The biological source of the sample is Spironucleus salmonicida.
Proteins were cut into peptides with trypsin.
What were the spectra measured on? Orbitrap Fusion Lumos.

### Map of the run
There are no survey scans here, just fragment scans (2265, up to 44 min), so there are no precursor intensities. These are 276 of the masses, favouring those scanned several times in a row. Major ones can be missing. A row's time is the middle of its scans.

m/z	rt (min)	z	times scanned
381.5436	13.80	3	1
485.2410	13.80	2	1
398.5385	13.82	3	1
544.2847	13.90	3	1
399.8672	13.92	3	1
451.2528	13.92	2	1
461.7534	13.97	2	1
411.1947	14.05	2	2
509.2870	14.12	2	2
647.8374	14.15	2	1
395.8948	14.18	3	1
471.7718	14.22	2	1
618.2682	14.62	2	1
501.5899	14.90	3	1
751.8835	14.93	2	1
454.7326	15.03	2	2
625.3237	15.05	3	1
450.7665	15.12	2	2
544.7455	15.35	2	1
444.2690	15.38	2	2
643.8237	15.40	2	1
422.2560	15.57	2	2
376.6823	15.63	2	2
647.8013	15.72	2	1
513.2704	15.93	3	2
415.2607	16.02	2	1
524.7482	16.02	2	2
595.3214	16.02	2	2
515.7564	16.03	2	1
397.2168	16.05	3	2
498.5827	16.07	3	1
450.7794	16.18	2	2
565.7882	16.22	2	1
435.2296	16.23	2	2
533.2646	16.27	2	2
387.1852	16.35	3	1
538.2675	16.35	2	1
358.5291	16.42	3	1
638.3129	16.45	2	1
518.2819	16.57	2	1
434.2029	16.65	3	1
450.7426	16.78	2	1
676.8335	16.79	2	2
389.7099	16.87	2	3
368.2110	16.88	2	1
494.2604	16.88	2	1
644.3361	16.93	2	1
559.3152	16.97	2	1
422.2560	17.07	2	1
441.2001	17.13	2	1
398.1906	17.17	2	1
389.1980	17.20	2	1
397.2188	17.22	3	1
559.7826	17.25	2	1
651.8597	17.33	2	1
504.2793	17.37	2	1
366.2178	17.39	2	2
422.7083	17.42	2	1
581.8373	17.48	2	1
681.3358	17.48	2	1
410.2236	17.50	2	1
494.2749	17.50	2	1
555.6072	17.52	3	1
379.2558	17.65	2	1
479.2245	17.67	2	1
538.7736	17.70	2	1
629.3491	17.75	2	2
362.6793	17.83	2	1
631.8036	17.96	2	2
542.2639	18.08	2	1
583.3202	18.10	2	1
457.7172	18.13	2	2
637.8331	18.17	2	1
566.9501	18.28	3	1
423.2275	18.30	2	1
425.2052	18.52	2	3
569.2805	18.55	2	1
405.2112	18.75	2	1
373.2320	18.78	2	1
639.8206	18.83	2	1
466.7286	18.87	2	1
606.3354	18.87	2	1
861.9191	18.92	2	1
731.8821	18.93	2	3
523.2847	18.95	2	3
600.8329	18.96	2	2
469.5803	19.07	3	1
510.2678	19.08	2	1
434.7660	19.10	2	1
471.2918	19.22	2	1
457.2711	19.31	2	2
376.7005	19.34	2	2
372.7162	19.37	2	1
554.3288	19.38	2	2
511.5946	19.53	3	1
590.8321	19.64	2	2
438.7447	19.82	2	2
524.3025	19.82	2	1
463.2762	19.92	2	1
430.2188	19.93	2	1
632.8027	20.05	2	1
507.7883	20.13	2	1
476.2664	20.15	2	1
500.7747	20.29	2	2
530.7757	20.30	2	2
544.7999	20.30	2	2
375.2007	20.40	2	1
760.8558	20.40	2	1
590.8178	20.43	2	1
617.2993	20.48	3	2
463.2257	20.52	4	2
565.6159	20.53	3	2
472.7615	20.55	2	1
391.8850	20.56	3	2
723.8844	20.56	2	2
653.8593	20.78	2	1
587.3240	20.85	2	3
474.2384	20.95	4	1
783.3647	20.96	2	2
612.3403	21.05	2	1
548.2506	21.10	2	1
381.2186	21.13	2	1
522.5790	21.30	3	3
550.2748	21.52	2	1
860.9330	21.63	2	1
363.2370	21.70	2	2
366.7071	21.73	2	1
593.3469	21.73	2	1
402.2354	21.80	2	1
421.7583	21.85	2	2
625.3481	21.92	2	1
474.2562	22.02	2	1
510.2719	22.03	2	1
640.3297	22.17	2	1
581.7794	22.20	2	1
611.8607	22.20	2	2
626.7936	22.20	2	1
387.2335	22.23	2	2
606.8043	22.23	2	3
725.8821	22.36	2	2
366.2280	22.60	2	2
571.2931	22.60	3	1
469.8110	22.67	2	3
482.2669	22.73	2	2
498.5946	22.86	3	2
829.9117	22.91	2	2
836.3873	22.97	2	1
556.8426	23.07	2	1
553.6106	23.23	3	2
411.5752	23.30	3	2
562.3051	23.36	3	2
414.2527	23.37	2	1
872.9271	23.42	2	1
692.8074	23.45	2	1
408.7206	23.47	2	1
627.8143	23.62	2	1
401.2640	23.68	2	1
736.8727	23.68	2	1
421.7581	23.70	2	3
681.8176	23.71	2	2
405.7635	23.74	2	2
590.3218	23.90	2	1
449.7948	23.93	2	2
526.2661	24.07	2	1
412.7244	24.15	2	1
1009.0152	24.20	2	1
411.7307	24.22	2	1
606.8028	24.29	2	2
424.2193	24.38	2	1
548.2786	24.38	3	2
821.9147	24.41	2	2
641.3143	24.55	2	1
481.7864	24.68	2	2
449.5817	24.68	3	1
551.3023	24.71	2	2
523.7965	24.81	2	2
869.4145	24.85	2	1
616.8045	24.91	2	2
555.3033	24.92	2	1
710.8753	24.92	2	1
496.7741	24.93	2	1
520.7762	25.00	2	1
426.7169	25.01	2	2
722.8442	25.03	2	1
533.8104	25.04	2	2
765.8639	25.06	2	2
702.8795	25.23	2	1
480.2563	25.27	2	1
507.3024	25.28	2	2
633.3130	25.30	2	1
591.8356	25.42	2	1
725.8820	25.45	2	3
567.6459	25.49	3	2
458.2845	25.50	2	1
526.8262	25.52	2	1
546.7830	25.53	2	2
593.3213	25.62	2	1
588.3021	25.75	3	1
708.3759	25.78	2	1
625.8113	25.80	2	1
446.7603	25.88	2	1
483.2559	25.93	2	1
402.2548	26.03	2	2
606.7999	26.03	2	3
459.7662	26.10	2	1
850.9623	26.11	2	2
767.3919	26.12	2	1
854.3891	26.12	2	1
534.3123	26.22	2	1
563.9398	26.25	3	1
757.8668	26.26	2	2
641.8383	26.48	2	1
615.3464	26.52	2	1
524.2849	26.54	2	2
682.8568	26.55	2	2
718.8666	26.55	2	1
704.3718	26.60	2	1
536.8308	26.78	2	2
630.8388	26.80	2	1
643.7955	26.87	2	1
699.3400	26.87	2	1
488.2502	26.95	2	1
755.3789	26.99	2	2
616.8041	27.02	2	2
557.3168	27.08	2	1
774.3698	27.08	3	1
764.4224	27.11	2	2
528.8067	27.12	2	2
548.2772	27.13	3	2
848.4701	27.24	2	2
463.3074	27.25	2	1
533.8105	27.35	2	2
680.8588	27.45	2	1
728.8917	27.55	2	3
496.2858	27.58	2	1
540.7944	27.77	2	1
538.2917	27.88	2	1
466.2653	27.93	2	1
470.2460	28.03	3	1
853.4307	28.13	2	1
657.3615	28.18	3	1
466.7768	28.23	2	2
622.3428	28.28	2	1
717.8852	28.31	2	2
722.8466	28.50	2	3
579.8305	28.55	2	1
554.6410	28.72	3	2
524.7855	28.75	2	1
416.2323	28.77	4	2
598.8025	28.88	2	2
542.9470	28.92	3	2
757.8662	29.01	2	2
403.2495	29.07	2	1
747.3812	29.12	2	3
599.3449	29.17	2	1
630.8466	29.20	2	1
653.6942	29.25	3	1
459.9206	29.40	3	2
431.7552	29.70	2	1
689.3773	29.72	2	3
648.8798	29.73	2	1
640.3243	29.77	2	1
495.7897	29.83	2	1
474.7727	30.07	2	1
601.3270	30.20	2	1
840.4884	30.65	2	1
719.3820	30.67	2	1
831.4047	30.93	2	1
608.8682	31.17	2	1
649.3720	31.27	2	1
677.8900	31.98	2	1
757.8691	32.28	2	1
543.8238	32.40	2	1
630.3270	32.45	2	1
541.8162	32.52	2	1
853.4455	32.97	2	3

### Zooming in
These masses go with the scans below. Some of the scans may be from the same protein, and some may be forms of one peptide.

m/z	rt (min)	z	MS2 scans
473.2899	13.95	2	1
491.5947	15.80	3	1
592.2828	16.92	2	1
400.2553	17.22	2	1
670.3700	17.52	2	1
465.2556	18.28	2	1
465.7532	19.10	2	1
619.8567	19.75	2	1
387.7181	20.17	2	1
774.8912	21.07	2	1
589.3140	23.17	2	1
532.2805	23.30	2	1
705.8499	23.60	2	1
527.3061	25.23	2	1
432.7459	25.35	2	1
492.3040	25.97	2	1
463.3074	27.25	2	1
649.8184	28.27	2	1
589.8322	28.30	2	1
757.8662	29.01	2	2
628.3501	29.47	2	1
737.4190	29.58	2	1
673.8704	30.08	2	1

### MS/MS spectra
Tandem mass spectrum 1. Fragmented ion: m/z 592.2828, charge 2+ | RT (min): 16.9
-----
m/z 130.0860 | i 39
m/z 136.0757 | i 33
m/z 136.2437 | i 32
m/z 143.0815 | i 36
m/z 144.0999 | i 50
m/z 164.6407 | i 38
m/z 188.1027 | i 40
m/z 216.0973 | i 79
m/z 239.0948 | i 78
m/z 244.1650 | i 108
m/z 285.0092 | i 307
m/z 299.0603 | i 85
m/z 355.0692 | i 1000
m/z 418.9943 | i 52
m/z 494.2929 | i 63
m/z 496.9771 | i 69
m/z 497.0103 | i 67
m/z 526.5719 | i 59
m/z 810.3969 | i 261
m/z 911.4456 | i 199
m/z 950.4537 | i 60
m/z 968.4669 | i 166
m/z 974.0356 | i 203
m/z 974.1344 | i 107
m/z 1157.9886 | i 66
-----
Best candidate: NTGTGSGDYAIK
Estimated probability: 0.90
Alternative assignments: none close
Fragment matches: 810.3969 y8, 911.4456 y9, 968.4669 y10, 216.0973 b2, 494.2929 y4, 950.4537 y10-H2O, 188.1027 a2, 130.0860 y1-NH3, 136.0757 imm(Y)

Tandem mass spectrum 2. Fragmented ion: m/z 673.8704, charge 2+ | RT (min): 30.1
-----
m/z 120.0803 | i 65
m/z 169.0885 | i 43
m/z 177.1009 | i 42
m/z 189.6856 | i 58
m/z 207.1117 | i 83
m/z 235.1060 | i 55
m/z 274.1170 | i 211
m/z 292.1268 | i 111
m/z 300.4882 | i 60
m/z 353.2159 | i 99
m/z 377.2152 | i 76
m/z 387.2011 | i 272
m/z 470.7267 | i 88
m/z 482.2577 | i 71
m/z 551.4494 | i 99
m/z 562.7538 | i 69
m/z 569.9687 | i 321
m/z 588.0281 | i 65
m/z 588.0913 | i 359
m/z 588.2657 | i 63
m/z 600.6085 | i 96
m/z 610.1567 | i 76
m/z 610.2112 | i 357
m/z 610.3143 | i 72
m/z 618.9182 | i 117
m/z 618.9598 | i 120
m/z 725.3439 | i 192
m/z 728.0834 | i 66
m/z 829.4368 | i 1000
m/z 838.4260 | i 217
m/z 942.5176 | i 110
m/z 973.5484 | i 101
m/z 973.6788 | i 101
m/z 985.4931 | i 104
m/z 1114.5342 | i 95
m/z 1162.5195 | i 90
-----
Best candidate: GFSLLPDAAQTVK
Estimated probability: 0.90
Alternative assignments: none close
Fragment matches: 829.4368 y8, 387.2011 b4-H2O, 274.1170 b3-H2O, 292.1268 b3, 942.5176 y9, 120.0803 imm(F), 177.1009 a2
Apparently also in the isolation window: SFEFIDQSFTK, charge 2, m/z 674.82; its peaks: 235.1060 b2, 482.2577 y4, 725.3439 y6, 838.4260 y7, 985.4931 y8, 1114.5342 y9

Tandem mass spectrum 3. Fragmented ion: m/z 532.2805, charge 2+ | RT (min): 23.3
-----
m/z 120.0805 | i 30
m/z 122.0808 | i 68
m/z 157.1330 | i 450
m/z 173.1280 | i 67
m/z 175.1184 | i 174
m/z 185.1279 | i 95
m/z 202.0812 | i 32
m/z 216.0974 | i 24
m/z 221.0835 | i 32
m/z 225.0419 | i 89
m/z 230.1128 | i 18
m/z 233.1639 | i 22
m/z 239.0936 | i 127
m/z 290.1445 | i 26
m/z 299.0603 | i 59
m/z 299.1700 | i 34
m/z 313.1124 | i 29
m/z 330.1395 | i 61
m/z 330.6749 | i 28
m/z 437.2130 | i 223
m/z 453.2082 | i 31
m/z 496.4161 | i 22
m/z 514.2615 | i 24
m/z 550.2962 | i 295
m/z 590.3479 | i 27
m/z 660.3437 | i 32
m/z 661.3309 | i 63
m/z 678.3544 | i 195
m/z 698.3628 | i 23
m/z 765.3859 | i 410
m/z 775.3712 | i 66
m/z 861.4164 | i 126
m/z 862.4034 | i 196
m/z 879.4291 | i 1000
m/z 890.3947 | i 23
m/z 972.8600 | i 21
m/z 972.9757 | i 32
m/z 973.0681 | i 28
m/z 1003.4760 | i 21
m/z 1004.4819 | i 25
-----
Best candidate: AINSQIFDR
Estimated probability: 0.99
Alternative assignments: none close
Fragment matches: 879.4291 y7, 157.1330 a2, 765.3859 y6, 550.2962 y4, 437.2130 y3, 862.4034 y7-NH3, 678.3544 y5, 175.1184 y1, 861.4164 y7-H2O, 185.1279 b2, 661.3309 y5-NH3, 330.1395 int NSQ, 299.1700 b3, 202.0812 int NS, 660.3437 y5-H2O, 120.0805 imm(F), 330.6749 y5-H2O²⁺, 290.1445 y2, 514.2615 b5, 216.0974 int SQ

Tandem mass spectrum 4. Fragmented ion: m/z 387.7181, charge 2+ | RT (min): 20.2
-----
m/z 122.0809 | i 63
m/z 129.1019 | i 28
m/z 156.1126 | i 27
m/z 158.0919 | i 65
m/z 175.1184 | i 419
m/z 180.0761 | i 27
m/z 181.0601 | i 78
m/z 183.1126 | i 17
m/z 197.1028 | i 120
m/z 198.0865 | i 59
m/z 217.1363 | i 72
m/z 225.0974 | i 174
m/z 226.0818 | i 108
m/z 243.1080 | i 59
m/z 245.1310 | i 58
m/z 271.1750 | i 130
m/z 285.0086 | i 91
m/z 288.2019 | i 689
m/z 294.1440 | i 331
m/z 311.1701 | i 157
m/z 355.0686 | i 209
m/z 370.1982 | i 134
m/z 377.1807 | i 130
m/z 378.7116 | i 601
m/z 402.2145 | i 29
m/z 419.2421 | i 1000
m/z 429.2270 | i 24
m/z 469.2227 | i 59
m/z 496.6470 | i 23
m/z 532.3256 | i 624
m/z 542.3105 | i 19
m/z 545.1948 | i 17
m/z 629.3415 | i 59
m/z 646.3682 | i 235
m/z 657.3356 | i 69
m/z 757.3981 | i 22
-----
Best candidate: none found

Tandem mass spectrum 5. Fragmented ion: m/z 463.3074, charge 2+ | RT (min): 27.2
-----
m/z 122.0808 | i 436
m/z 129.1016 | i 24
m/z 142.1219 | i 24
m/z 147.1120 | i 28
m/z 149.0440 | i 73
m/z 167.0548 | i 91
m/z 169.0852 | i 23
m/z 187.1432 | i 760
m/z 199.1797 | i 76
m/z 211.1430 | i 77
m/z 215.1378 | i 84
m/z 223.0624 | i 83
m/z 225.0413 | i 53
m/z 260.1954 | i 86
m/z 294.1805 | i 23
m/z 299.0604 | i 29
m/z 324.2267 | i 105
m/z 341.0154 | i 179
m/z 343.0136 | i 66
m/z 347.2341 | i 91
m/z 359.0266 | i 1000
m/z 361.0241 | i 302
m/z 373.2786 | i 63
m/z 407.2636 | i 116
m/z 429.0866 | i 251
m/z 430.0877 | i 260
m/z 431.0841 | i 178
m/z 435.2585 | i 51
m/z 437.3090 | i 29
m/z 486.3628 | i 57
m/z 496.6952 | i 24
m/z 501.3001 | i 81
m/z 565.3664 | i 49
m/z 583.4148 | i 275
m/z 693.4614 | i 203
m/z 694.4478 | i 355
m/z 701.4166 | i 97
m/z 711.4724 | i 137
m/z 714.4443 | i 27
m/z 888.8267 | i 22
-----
Best candidate: TIQPLILK
Estimated probability: 0.95
Alternative assignments: none close
Fragment matches: 187.1432 a2, 694.4478 y6-NH3, 583.4148 y5, 711.4724 y6, 324.2267 int PLI, 260.1954 y2, 215.1378 b2, 373.2786 y3, 486.3628 y4, 437.3090 int PLIL, 147.1120 y1, 129.1016 y1-H2O

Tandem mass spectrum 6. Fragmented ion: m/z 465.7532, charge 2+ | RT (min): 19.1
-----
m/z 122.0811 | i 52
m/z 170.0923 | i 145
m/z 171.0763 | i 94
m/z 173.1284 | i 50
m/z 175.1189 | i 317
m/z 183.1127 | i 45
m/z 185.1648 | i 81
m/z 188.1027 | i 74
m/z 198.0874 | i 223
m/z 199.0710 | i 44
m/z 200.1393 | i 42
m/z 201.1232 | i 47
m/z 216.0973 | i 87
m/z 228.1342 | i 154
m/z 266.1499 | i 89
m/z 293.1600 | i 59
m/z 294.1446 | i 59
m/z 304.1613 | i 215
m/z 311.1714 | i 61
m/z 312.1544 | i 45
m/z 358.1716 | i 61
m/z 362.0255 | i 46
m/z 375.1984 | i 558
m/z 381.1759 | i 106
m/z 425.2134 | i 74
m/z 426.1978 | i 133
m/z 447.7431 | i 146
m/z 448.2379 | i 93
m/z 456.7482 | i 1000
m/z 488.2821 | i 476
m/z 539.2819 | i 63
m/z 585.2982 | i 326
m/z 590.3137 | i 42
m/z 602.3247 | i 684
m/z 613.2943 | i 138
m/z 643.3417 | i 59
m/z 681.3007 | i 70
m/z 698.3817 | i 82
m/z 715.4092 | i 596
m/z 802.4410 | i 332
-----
Best candidate: QSLNLAER
Estimated probability: 0.99
Alternative assignments: none close
Fragment matches: 456.7482 precursor-H2O²⁺, 602.3247 y5, 715.4092 y6, 375.1984 y3, 488.2821 y4, 802.4410 y7, 585.2982 y5-NH3, 175.1189 y1, 198.0874 b2-H2O, 304.1613 y2, 228.1342 int LN, 426.1978 b4-NH3, 216.0973 b2, 698.3817 y6-NH3, 188.1027 a2, 425.2134 b4-H2O, 539.2819 b5-NH3, 311.1714 b3-H2O, 358.1716 y3-NH3, 173.1284 int SL-CO, 201.1232 int SL, 183.1127 int SL-H2O, 312.1544 b3-NH3, 199.0710 b2-NH3, 200.1393 int LN-CO

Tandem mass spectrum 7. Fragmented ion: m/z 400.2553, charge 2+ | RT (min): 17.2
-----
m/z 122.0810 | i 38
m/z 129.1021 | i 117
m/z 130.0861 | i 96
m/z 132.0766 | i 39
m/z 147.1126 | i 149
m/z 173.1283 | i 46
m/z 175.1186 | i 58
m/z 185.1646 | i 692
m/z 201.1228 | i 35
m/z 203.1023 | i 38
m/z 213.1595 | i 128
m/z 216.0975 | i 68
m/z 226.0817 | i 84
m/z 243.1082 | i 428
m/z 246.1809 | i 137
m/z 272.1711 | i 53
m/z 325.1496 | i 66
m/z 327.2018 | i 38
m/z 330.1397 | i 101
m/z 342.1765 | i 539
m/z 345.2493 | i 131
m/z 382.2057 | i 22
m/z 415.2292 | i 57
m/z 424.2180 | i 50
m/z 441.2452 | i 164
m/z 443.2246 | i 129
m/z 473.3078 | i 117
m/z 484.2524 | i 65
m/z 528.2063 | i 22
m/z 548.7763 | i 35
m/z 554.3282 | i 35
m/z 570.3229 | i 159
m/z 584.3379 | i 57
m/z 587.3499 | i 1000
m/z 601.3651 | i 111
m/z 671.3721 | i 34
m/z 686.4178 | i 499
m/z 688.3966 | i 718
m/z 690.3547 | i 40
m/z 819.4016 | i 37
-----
Best candidate: LVNQVVK
Estimated probability: 0.99
Alternative assignments: none close
Fragment matches: 587.3499 y5, 185.1646 a2, 342.1765 int VNQ, 686.4178 y6, 243.1082 int NQ, 441.2452 int VNQV, 570.3229 y5-NH3, 147.1126 y1, 246.1809 y2, 345.2493 y3, 213.1595 b2, 473.3078 y4, 129.1021 y1-H2O, 130.0861 y1-NH3, 327.2018 b3, 554.3282 b5

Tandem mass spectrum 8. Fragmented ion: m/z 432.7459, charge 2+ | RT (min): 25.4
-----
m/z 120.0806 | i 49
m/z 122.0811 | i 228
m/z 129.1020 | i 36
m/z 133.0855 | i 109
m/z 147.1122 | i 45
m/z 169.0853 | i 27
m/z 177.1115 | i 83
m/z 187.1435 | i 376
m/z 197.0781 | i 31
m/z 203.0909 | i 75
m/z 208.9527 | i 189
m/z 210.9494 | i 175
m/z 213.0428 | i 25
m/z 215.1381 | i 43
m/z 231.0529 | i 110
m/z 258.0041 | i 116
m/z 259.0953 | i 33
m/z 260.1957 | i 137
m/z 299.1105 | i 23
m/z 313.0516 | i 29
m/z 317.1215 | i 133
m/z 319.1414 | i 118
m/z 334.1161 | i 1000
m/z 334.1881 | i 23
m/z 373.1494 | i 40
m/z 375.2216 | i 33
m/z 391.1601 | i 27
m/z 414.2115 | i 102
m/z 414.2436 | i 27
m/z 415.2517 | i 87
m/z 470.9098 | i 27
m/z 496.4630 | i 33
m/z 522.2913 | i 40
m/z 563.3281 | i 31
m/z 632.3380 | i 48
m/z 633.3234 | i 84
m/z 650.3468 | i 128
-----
Best candidate: TIQFDIK
Estimated probability: 0.99
Alternative assignments: none close
Fragment matches: 187.1435 a2, 260.1957 y2, 650.3468 y5, 633.3234 y5-NH3, 120.0806 imm(F), 632.3380 y5-H2O, 147.1122 y1, 215.1381 b2, 522.2913 y4, 129.1020 y1-H2O, 375.2216 y3, 391.1601 int QFD

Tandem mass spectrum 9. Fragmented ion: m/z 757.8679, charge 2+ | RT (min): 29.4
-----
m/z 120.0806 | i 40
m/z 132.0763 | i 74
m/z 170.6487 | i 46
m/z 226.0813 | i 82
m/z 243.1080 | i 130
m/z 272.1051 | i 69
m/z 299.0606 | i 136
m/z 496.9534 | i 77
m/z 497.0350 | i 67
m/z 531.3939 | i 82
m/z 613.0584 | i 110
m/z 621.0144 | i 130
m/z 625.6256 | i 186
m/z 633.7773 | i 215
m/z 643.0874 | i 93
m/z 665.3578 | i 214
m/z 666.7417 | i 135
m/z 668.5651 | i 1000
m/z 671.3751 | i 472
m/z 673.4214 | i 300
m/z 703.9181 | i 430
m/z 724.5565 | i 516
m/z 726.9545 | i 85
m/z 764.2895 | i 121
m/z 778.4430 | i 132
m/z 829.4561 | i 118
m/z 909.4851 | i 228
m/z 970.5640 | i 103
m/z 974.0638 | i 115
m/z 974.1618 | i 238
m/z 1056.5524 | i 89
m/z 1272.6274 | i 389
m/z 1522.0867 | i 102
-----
Best candidate: NQTDFMLNQLYK
Estimated probability: 0.90
Alternative assignments: none close
Fragment matches: 1272.6274 y10, 909.4851 y7, 665.3578 y5, 778.4430 y6, 243.1080 b2, 1056.5524 y8, 226.0813 b2-NH3, 120.0806 imm(F)

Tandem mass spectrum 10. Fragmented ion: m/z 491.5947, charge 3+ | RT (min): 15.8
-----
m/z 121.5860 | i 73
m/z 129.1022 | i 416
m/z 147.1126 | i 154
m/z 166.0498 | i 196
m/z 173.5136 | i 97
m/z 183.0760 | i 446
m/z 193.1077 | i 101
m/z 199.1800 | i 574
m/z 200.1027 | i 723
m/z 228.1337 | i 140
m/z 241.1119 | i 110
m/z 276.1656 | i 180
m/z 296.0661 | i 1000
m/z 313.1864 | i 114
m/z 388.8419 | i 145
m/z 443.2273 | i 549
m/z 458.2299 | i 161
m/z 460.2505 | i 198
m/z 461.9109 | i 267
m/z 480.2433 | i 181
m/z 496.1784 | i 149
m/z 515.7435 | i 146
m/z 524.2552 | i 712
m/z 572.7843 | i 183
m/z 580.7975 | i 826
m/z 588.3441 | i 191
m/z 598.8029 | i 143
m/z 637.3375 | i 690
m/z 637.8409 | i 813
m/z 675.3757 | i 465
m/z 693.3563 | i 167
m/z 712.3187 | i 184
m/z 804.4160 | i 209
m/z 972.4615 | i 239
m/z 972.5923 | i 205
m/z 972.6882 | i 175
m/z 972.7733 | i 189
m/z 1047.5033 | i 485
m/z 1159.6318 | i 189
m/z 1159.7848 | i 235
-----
Best candidate: AQLLNEESKQNAK
Estimated probability: 0.99
Alternative assignments: none close
Fragment matches: 580.7975 y10²⁺, 637.8409 y11²⁺ isotope, 200.1027 b2, 524.2552 y9²⁺, 637.3375 y11²⁺, 443.2273 y4-NH3, 1047.5033 y9, 675.3757 y6, 183.0760 b2-NH3, 129.1022 y1-H2O, 804.4160 y7, 460.2505 y4, 588.3441 y5, 458.2299 y8-H2O²⁺, 147.1126 y1, 515.7435 y9-NH3²⁺, 228.1337 int LN, 313.1864 b3

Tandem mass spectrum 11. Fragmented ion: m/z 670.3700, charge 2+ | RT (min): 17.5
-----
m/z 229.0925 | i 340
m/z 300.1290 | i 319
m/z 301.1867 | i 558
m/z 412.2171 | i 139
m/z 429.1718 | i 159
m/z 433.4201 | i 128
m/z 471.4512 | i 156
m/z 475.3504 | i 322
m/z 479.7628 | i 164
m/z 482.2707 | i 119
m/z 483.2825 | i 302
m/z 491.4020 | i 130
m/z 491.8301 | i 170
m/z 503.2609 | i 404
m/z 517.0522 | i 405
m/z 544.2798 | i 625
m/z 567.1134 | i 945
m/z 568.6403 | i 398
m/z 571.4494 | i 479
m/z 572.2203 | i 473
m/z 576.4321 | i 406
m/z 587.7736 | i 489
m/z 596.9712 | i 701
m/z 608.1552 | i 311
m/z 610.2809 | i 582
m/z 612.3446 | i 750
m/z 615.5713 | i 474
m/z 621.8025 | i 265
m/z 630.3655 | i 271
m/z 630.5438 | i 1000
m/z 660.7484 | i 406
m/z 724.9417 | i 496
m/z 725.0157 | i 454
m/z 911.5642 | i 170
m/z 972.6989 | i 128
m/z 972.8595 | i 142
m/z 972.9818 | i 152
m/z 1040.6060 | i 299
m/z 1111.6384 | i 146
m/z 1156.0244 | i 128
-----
Best candidate: NNAEIQIKQPGK
Estimated probability: 0.90
Alternative assignments: none close
Fragment matches: 301.1867 y3, 229.0925 b2, 300.1290 b3, 1040.6060 y9, 911.5642 y8, 429.1718 b4, 1111.6384 y10, 412.2171 y4-NH3

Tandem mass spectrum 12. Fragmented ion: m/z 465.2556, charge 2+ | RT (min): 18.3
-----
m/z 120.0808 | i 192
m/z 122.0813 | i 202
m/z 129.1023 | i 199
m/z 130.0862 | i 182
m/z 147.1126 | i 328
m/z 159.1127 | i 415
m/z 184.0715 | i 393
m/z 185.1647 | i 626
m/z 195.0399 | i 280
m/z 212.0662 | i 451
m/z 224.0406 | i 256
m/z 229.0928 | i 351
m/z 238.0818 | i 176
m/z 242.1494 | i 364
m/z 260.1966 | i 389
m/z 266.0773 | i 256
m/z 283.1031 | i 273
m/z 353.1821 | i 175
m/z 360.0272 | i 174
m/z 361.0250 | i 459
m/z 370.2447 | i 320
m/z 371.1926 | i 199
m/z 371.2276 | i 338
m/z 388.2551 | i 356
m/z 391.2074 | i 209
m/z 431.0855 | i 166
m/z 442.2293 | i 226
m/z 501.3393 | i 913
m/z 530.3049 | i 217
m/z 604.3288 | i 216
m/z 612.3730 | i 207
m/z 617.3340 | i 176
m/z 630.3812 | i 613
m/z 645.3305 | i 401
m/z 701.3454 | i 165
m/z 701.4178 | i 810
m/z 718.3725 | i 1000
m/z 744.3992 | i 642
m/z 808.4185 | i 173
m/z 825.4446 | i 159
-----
Relative to scan 11, this peptide measures about 410.23 Da lighter. The peaks in common include that scan's b2. Shifted by that mass: that scan's y8 to 501.3393 (y4 here), y9 to 630.3812 (y5 here), y10 to 701.4178 (y6 here).
Best candidate: NNAEIQIK
Estimated probability: 0.99
Alternative assignments: none close
Fragment matches: 501.3393 y4, 701.4178 y6, 630.3812 y5, 212.0662 b2-NH3, 260.1966 y2, 388.2551 y3, 229.0928 b2, 371.2276 y3-NH3, 147.1126 y1, 370.2447 y3-H2O, 283.1031 b3-NH3, 442.2293 int AEIQ, 612.3730 y5-H2O, 129.1023 y1-H2O, 371.1926 int EIQ, 130.0862 y1-NH3, 353.1821 int EIQ-H2O

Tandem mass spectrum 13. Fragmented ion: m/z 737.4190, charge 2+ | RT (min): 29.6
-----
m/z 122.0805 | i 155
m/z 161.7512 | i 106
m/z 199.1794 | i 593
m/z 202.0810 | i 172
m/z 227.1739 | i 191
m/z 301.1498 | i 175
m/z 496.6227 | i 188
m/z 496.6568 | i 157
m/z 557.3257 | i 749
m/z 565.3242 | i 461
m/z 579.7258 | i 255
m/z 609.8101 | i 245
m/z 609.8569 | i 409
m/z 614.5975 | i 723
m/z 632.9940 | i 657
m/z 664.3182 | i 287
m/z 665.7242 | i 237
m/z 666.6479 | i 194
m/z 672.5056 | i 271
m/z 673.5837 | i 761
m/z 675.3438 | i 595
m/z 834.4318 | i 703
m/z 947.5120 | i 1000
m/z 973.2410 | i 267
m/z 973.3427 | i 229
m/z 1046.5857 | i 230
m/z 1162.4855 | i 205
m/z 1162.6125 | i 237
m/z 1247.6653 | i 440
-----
Best candidate: LLSNVLYNPELAK
Estimated probability: 0.90
Alternative assignments: none close
Fragment matches: 947.5120 y8, 557.3257 y5, 834.4318 y7, 199.1794 a2, 1247.6653 y11, 1046.5857 y9, 227.1739 b2, 301.1498 int SNV

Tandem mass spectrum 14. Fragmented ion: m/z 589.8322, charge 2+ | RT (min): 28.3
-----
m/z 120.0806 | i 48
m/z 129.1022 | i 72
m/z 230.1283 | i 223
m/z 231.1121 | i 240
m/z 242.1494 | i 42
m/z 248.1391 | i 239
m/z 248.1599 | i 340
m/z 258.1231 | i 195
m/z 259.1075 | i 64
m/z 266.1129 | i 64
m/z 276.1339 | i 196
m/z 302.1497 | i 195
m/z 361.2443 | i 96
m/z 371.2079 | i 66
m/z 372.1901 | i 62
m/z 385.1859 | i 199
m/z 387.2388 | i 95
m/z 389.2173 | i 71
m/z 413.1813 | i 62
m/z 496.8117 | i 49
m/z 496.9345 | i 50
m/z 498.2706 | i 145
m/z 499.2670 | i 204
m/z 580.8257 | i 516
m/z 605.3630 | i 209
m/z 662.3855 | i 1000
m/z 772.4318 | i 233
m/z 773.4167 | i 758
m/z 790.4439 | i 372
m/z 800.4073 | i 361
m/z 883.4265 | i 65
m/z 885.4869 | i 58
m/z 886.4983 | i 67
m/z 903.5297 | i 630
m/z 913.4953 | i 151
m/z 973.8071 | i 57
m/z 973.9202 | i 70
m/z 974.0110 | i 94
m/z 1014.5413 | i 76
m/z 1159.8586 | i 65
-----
Best candidate: QFIQGPFITK
Estimated probability: 0.99
Alternative assignments: none close
Fragment matches: 662.3855 y6, 773.4167 y7-NH3, 903.5297 y8, 580.8257 precursor-H2O²⁺, 790.4439 y7, 800.4073 b7-H2O, 248.1599 y2, 248.1391 a2, 772.4318 y7-H2O, 605.3630 y5, 499.2670 b4-H2O, 276.1339 b2, 302.1497 int GPF, 258.1231 b2-H2O, 913.4953 b8-H2O, 361.2443 y3, 1014.5413 b9-H2O, 129.1022 y1-H2O, 389.2173 b3, 886.4983 y8-NH3, 371.2079 b3-H2O, 259.1075 b2-NH3, 372.1901 b3-NH3, 120.0806 imm(F), 242.1494 int IQ

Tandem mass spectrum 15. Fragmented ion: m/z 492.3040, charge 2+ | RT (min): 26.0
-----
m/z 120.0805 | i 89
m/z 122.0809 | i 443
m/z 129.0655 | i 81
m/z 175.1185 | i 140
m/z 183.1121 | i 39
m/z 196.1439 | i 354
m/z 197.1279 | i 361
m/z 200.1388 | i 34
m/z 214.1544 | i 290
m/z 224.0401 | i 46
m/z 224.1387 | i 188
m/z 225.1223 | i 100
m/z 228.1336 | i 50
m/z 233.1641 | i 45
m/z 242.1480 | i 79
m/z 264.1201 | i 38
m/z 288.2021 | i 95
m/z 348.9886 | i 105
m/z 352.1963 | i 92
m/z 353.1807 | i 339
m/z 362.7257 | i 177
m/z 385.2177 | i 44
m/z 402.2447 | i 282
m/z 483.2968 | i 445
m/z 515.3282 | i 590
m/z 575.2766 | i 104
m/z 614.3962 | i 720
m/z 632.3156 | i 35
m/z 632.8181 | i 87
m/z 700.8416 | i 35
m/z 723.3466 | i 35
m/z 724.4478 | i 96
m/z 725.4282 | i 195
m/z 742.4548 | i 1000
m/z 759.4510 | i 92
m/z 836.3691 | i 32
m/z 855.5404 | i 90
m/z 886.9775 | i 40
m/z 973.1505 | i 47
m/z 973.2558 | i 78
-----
Best candidate: QIQVLNIR
Estimated probability: 0.99
Alternative assignments: none close
Fragment matches: 742.4548 y6, 614.3962 y5, 515.3282 y4, 483.2968 precursor-H2O²⁺, 353.1807 b3-NH3, 214.1544 a2, 402.2447 y3, 725.4282 y6-NH3, 224.1387 b2-H2O, 175.1185 y1, 225.1223 b2-NH3, 288.2021 y2, 352.1963 b3-H2O, 855.5404 y7, 242.1480 b2, 228.1336 int QV, 385.2177 y3-NH3, 200.1388 int QV-CO

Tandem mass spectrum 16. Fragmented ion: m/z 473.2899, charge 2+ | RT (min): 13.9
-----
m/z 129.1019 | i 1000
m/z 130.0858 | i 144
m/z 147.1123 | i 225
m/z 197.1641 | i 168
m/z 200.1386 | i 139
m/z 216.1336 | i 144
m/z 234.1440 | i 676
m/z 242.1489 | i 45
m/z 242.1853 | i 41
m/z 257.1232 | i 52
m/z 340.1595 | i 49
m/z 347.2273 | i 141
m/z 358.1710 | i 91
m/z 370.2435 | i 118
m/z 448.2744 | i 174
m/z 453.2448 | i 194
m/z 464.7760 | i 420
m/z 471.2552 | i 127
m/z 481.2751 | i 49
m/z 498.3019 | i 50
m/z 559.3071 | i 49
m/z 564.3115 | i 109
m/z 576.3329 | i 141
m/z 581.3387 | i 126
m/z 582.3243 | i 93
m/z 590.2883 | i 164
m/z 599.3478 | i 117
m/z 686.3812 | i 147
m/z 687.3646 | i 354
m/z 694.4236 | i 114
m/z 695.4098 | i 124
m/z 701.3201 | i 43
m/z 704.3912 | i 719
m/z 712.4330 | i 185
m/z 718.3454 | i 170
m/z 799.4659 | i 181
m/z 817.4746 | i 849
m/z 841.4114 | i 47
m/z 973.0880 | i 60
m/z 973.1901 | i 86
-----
Best candidate: KLQQTISK
Estimated probability: 0.99
Alternative assignments: none close
Fragment matches: 129.1019 y1-H2O, 817.4746 y7, 704.3912 y6, 234.1440 y2, 464.7760 precursor-NH3²⁺, 687.3646 y6-NH3, 147.1123 y1, 712.4330 b6, 799.4659 b7, 448.2744 y4, 686.3812 y6-H2O, 130.0858 y1-NH3, 216.1336 y2-H2O, 347.2273 y3, 576.3329 y5, 471.2552 int LQQT, 581.3387 b5-H2O, 695.4098 b6-NH3, 370.2435 b3, 599.3478 b5, 694.4236 b6-H2O, 582.3243 b5-NH3, 358.1710 int QQT, 257.1232 int QQ, 498.3019 b4, 481.2751 b4-NH3, 340.1595 int QQT-H2O, 559.3071 y5-NH3, 242.1489 int LQ, 242.1853 b2

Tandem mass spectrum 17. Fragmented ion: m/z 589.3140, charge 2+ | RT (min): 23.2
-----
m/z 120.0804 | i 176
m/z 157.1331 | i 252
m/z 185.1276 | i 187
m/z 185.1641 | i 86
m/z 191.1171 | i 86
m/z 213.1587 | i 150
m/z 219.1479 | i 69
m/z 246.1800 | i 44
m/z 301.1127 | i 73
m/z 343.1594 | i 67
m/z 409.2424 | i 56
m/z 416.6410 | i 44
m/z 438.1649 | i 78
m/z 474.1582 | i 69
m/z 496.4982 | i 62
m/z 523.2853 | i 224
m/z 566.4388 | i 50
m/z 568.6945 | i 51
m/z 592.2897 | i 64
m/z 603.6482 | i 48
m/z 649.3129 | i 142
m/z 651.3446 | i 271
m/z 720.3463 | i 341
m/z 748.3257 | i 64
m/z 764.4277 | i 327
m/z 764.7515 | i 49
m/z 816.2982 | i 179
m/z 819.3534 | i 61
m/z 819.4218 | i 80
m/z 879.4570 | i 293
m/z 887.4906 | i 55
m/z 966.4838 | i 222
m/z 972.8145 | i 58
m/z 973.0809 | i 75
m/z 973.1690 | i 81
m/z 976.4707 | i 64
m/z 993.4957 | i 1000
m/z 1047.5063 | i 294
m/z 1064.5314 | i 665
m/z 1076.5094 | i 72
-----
Best candidate: IANDLQNYVK
Estimated probability: 0.99
Alternative assignments: none close
Fragment matches: 993.4957 y8, 1064.5314 y9, 764.4277 y6, 1047.5063 y9-NH3, 879.4570 y7, 651.3446 y5, 157.1331 a2, 523.2853 y4, 185.1276 b2, 301.1127 int AND, 343.1594 int NDL, 976.4707 y8-NH3, 409.2424 y3, 246.1800 y2

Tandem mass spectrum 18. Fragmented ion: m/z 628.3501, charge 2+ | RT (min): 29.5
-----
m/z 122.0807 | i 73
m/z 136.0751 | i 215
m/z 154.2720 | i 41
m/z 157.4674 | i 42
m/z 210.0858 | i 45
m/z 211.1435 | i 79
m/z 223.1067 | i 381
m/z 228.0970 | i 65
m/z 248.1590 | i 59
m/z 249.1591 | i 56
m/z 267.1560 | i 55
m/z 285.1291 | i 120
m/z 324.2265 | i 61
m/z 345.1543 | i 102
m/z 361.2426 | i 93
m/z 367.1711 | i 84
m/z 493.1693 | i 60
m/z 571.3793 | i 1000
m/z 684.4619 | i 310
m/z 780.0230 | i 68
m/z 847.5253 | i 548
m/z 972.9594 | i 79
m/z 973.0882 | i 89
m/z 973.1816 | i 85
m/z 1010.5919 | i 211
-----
Best candidate: GTSYYIPIITK
Estimated probability: 0.99
Alternative assignments: none close
Fragment matches: 571.3793 y5, 847.5253 y7, 684.4619 y6, 136.0751 imm(Y), 1010.5919 y8, 361.2426 y3, 211.1435 int IP, 228.0970 b3-H2O, 324.2265 int IPI, 248.1590 y2

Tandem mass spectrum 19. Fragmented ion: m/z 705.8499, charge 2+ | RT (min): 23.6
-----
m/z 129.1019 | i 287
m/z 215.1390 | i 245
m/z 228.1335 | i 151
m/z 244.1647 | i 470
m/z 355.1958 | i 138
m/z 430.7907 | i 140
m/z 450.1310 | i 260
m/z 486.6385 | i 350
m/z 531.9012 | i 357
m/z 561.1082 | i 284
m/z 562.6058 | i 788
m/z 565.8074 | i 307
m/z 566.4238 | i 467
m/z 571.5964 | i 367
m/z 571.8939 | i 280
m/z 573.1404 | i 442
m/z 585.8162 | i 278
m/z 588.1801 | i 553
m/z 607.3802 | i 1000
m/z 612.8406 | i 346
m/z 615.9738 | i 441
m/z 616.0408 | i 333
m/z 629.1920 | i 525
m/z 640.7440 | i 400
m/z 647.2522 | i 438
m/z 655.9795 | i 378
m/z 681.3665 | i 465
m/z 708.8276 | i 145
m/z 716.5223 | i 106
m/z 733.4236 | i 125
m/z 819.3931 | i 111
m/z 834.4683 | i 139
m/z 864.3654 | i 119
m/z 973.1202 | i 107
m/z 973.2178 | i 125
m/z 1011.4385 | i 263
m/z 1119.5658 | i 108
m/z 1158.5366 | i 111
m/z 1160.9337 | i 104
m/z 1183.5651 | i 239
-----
Best candidate: INSDM[Oxidation]TFTLQPK
Estimated probability: 0.90
Alternative assignments: none close
Fragment matches: 244.1647 y2, 129.1019 y1-H2O, 1183.5651 y10, 228.1335 b2, 834.4683 y7, 355.1958 y3-NH3, 733.4236 y6, 1119.5658 y10-CH4SO

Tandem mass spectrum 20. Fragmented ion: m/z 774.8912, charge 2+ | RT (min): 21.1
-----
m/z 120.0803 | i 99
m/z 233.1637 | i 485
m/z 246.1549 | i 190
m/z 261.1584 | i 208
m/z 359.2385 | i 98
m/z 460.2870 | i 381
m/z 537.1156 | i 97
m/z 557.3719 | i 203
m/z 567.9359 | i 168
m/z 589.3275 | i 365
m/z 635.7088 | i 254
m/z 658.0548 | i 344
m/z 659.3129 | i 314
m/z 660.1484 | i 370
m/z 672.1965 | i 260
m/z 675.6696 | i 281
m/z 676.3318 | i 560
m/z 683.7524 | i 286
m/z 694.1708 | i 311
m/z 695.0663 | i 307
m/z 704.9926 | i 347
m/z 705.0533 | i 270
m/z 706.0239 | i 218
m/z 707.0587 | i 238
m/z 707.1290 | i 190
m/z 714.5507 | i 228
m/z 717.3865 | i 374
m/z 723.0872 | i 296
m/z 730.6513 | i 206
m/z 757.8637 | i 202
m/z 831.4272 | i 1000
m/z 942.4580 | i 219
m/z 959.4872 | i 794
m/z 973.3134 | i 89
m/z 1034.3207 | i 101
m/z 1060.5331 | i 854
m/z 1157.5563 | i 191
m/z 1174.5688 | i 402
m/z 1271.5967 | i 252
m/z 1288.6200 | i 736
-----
Best candidate: LFNNTQNQETLAR
Estimated probability: 0.99
Alternative assignments: none close
Fragment matches: 831.4272 y7, 1060.5331 y9, 959.4872 y8, 1288.6200 y11, 233.1637 a2, 1174.5688 y10, 460.2870 y4, 717.3865 y6, 589.3275 y5, 1271.5967 y11-NH3, 261.1584 b2, 1157.5563 y10-NH3, 246.1549 y2, 120.0803 imm(F), 359.2385 y3

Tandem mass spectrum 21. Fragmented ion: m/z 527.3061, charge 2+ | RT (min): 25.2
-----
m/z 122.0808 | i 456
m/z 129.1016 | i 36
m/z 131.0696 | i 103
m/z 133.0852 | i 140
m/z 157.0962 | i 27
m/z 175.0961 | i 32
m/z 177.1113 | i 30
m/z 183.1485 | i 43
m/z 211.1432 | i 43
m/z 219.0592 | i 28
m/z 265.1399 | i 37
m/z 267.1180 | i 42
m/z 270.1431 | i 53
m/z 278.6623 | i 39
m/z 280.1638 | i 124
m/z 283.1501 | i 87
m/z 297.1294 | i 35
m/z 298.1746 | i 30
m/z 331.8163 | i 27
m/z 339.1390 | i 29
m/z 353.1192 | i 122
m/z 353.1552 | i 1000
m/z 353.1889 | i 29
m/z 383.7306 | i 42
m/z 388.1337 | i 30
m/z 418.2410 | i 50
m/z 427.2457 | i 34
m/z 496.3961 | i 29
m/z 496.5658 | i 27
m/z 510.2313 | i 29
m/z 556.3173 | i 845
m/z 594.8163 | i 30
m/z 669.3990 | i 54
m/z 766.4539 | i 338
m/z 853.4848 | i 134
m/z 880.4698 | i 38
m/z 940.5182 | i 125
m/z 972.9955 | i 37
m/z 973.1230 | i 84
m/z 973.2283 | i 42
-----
Best candidate: LSSPLPNIGR
Estimated probability: 0.99
Alternative assignments: none close
Fragment matches: 556.3173 y5, 766.4539 y7, 853.4848 y8, 940.5182 y9, 280.1638 int SPL-H2O, 669.3990 y6, 270.1431 b3-H2O, 418.2410 y8-H2O²⁺, 383.7306 y7²⁺, 278.6623 y5²⁺, 427.2457 y8²⁺, 298.1746 int SPL

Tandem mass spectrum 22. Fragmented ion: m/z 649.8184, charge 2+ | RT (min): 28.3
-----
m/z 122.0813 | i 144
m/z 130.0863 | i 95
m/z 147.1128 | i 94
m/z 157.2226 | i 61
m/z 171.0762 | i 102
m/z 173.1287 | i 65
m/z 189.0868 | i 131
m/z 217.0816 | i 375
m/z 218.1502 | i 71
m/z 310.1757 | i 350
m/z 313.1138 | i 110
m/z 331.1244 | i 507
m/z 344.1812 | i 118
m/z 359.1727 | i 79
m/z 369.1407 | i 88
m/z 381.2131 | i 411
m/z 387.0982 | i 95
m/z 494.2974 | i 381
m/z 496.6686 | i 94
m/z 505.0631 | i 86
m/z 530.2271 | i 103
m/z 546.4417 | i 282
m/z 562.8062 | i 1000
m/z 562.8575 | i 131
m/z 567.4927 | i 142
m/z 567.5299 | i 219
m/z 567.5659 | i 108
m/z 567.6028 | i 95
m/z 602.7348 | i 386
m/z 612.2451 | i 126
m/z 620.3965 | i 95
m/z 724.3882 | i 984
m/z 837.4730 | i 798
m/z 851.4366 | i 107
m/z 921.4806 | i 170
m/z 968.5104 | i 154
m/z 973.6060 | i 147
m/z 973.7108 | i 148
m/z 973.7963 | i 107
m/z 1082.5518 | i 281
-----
Best candidate: TDNMLTELAYK
Estimated probability: 0.99
Alternative assignments: none close
Fragment matches: 724.3882 y6, 837.4730 y7, 331.1244 b3, 381.2131 y3, 494.2974 y4, 217.0816 b2, 310.1757 y2, 1082.5518 y9, 968.5104 y8, 189.0868 a2, 344.1812 int LTE, 313.1138 b3-H2O, 130.0863 y1-NH3, 147.1128 y1, 359.1727 int NML

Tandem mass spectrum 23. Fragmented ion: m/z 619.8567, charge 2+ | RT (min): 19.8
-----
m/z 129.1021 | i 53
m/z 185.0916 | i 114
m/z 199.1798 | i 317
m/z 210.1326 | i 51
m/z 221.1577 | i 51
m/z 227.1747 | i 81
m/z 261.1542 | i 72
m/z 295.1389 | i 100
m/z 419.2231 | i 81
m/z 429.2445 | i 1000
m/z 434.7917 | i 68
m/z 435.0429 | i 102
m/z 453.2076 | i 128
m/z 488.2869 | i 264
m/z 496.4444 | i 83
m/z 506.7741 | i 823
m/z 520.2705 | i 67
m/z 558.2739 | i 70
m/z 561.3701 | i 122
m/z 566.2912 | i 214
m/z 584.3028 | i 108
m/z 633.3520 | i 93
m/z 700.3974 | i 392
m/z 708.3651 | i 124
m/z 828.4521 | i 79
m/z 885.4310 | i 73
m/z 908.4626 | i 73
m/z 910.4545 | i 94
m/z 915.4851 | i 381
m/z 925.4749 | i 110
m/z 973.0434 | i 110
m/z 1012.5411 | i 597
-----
Best candidate: ILPSQGTIPANK
Estimated probability: 0.99
Alternative assignments: none close
Fragment matches: 429.2445 y4, 506.7741 y10²⁺, 1012.5411 y10, 700.3974 y7, 915.4851 y9, 199.1798 a2, 185.0916 int PS, 584.3028 int PSQGTI, 227.1747 b2, 828.4521 y8, 261.1542 y2, 129.1021 y1-H2O

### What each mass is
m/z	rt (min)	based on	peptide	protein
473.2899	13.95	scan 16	KLQQTISK	Uncharacterized protein (V6LH53)
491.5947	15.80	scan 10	AQLLNEESKQNAK	Uncharacterized protein (V6LLK7)
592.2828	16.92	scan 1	NTGTGSGDYAIK	Uncharacterized protein (V6LH53)
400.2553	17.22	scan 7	LVNQVVK	Uncharacterized protein (V6LH53)
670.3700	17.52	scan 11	NNAEIQIKQPGK	Uncharacterized protein (V6LH53)
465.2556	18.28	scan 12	NNAEIQIK	Uncharacterized protein (V6LH53)
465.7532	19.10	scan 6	QSLNLAER	Uncharacterized protein (V6LH53)
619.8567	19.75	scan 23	ILPSQGTIPANK	Uncharacterized protein (V6LH53)
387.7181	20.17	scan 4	not assigned	-
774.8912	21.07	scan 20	LFNNTQNQETLAR	Uncharacterized protein (V6LH53)
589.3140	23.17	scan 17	IANDLQNYVK	Uncharacterized protein (V6LH53)
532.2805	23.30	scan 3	AINSQIFDR	Uncharacterized protein (V6LH53)
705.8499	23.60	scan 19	INSDM[Oxidation]TFTLQPK	Uncharacterized protein (V6LH53)
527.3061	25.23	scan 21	LSSPLPNIGR	Uncharacterized protein (V6LH53)
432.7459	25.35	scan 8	TIQFDIK	Uncharacterized protein (V6LQ39)
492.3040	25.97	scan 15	QIQVLNIR	Uncharacterized protein (V6LH53)
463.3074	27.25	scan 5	TIQPLILK	Uncharacterized protein (V6LLK7)
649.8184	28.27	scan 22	TDNMLTELAYK	Uncharacterized protein (V6LH53)
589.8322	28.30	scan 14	QFIQGPFITK	Uncharacterized protein (V6LH53)
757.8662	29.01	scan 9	NQTDFMLNQLYK	Uncharacterized protein (V6LH53)
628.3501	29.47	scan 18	GTSYYIPIITK	Uncharacterized protein (V6LH53)
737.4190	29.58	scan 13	LLSNVLYNPELAK	Uncharacterized protein (V6LQ39)
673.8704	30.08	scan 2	GFSLLPDAAQTVK	Uncharacterized protein (V6LH53)

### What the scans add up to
- Scans 1, 2, 3, 6, 7, 9, 11, 12, 14, 15, 16, 17, 18, 19, 20, 21, 22 and 23: 18 peptides of Uncharacterized protein (SS50377_16167, V6LH53). These scans cover residues 21-28, 128-139, 274-285, 297-304, 426-437, 483-490, 681-690, 770-782, 882-892, 1132-1142, 1180-1191, 1633-1649, 1894-1902, 1990-2001, 2295-2307 and 2980-2989 of its 3148 residues.
- Scans 5 and 10: 2 peptides of Uncharacterized protein (SS50377_14489, V6LLK7). These scans cover residues 1297-1309 and 1541-1548 of its 1744 residues.
- Scans 8 and 13: 2 peptides of Uncharacterized protein (SS50377_14406, V6LQ39). These scans cover residues 1566-1578 and 1770-1776 of its 1948 residues.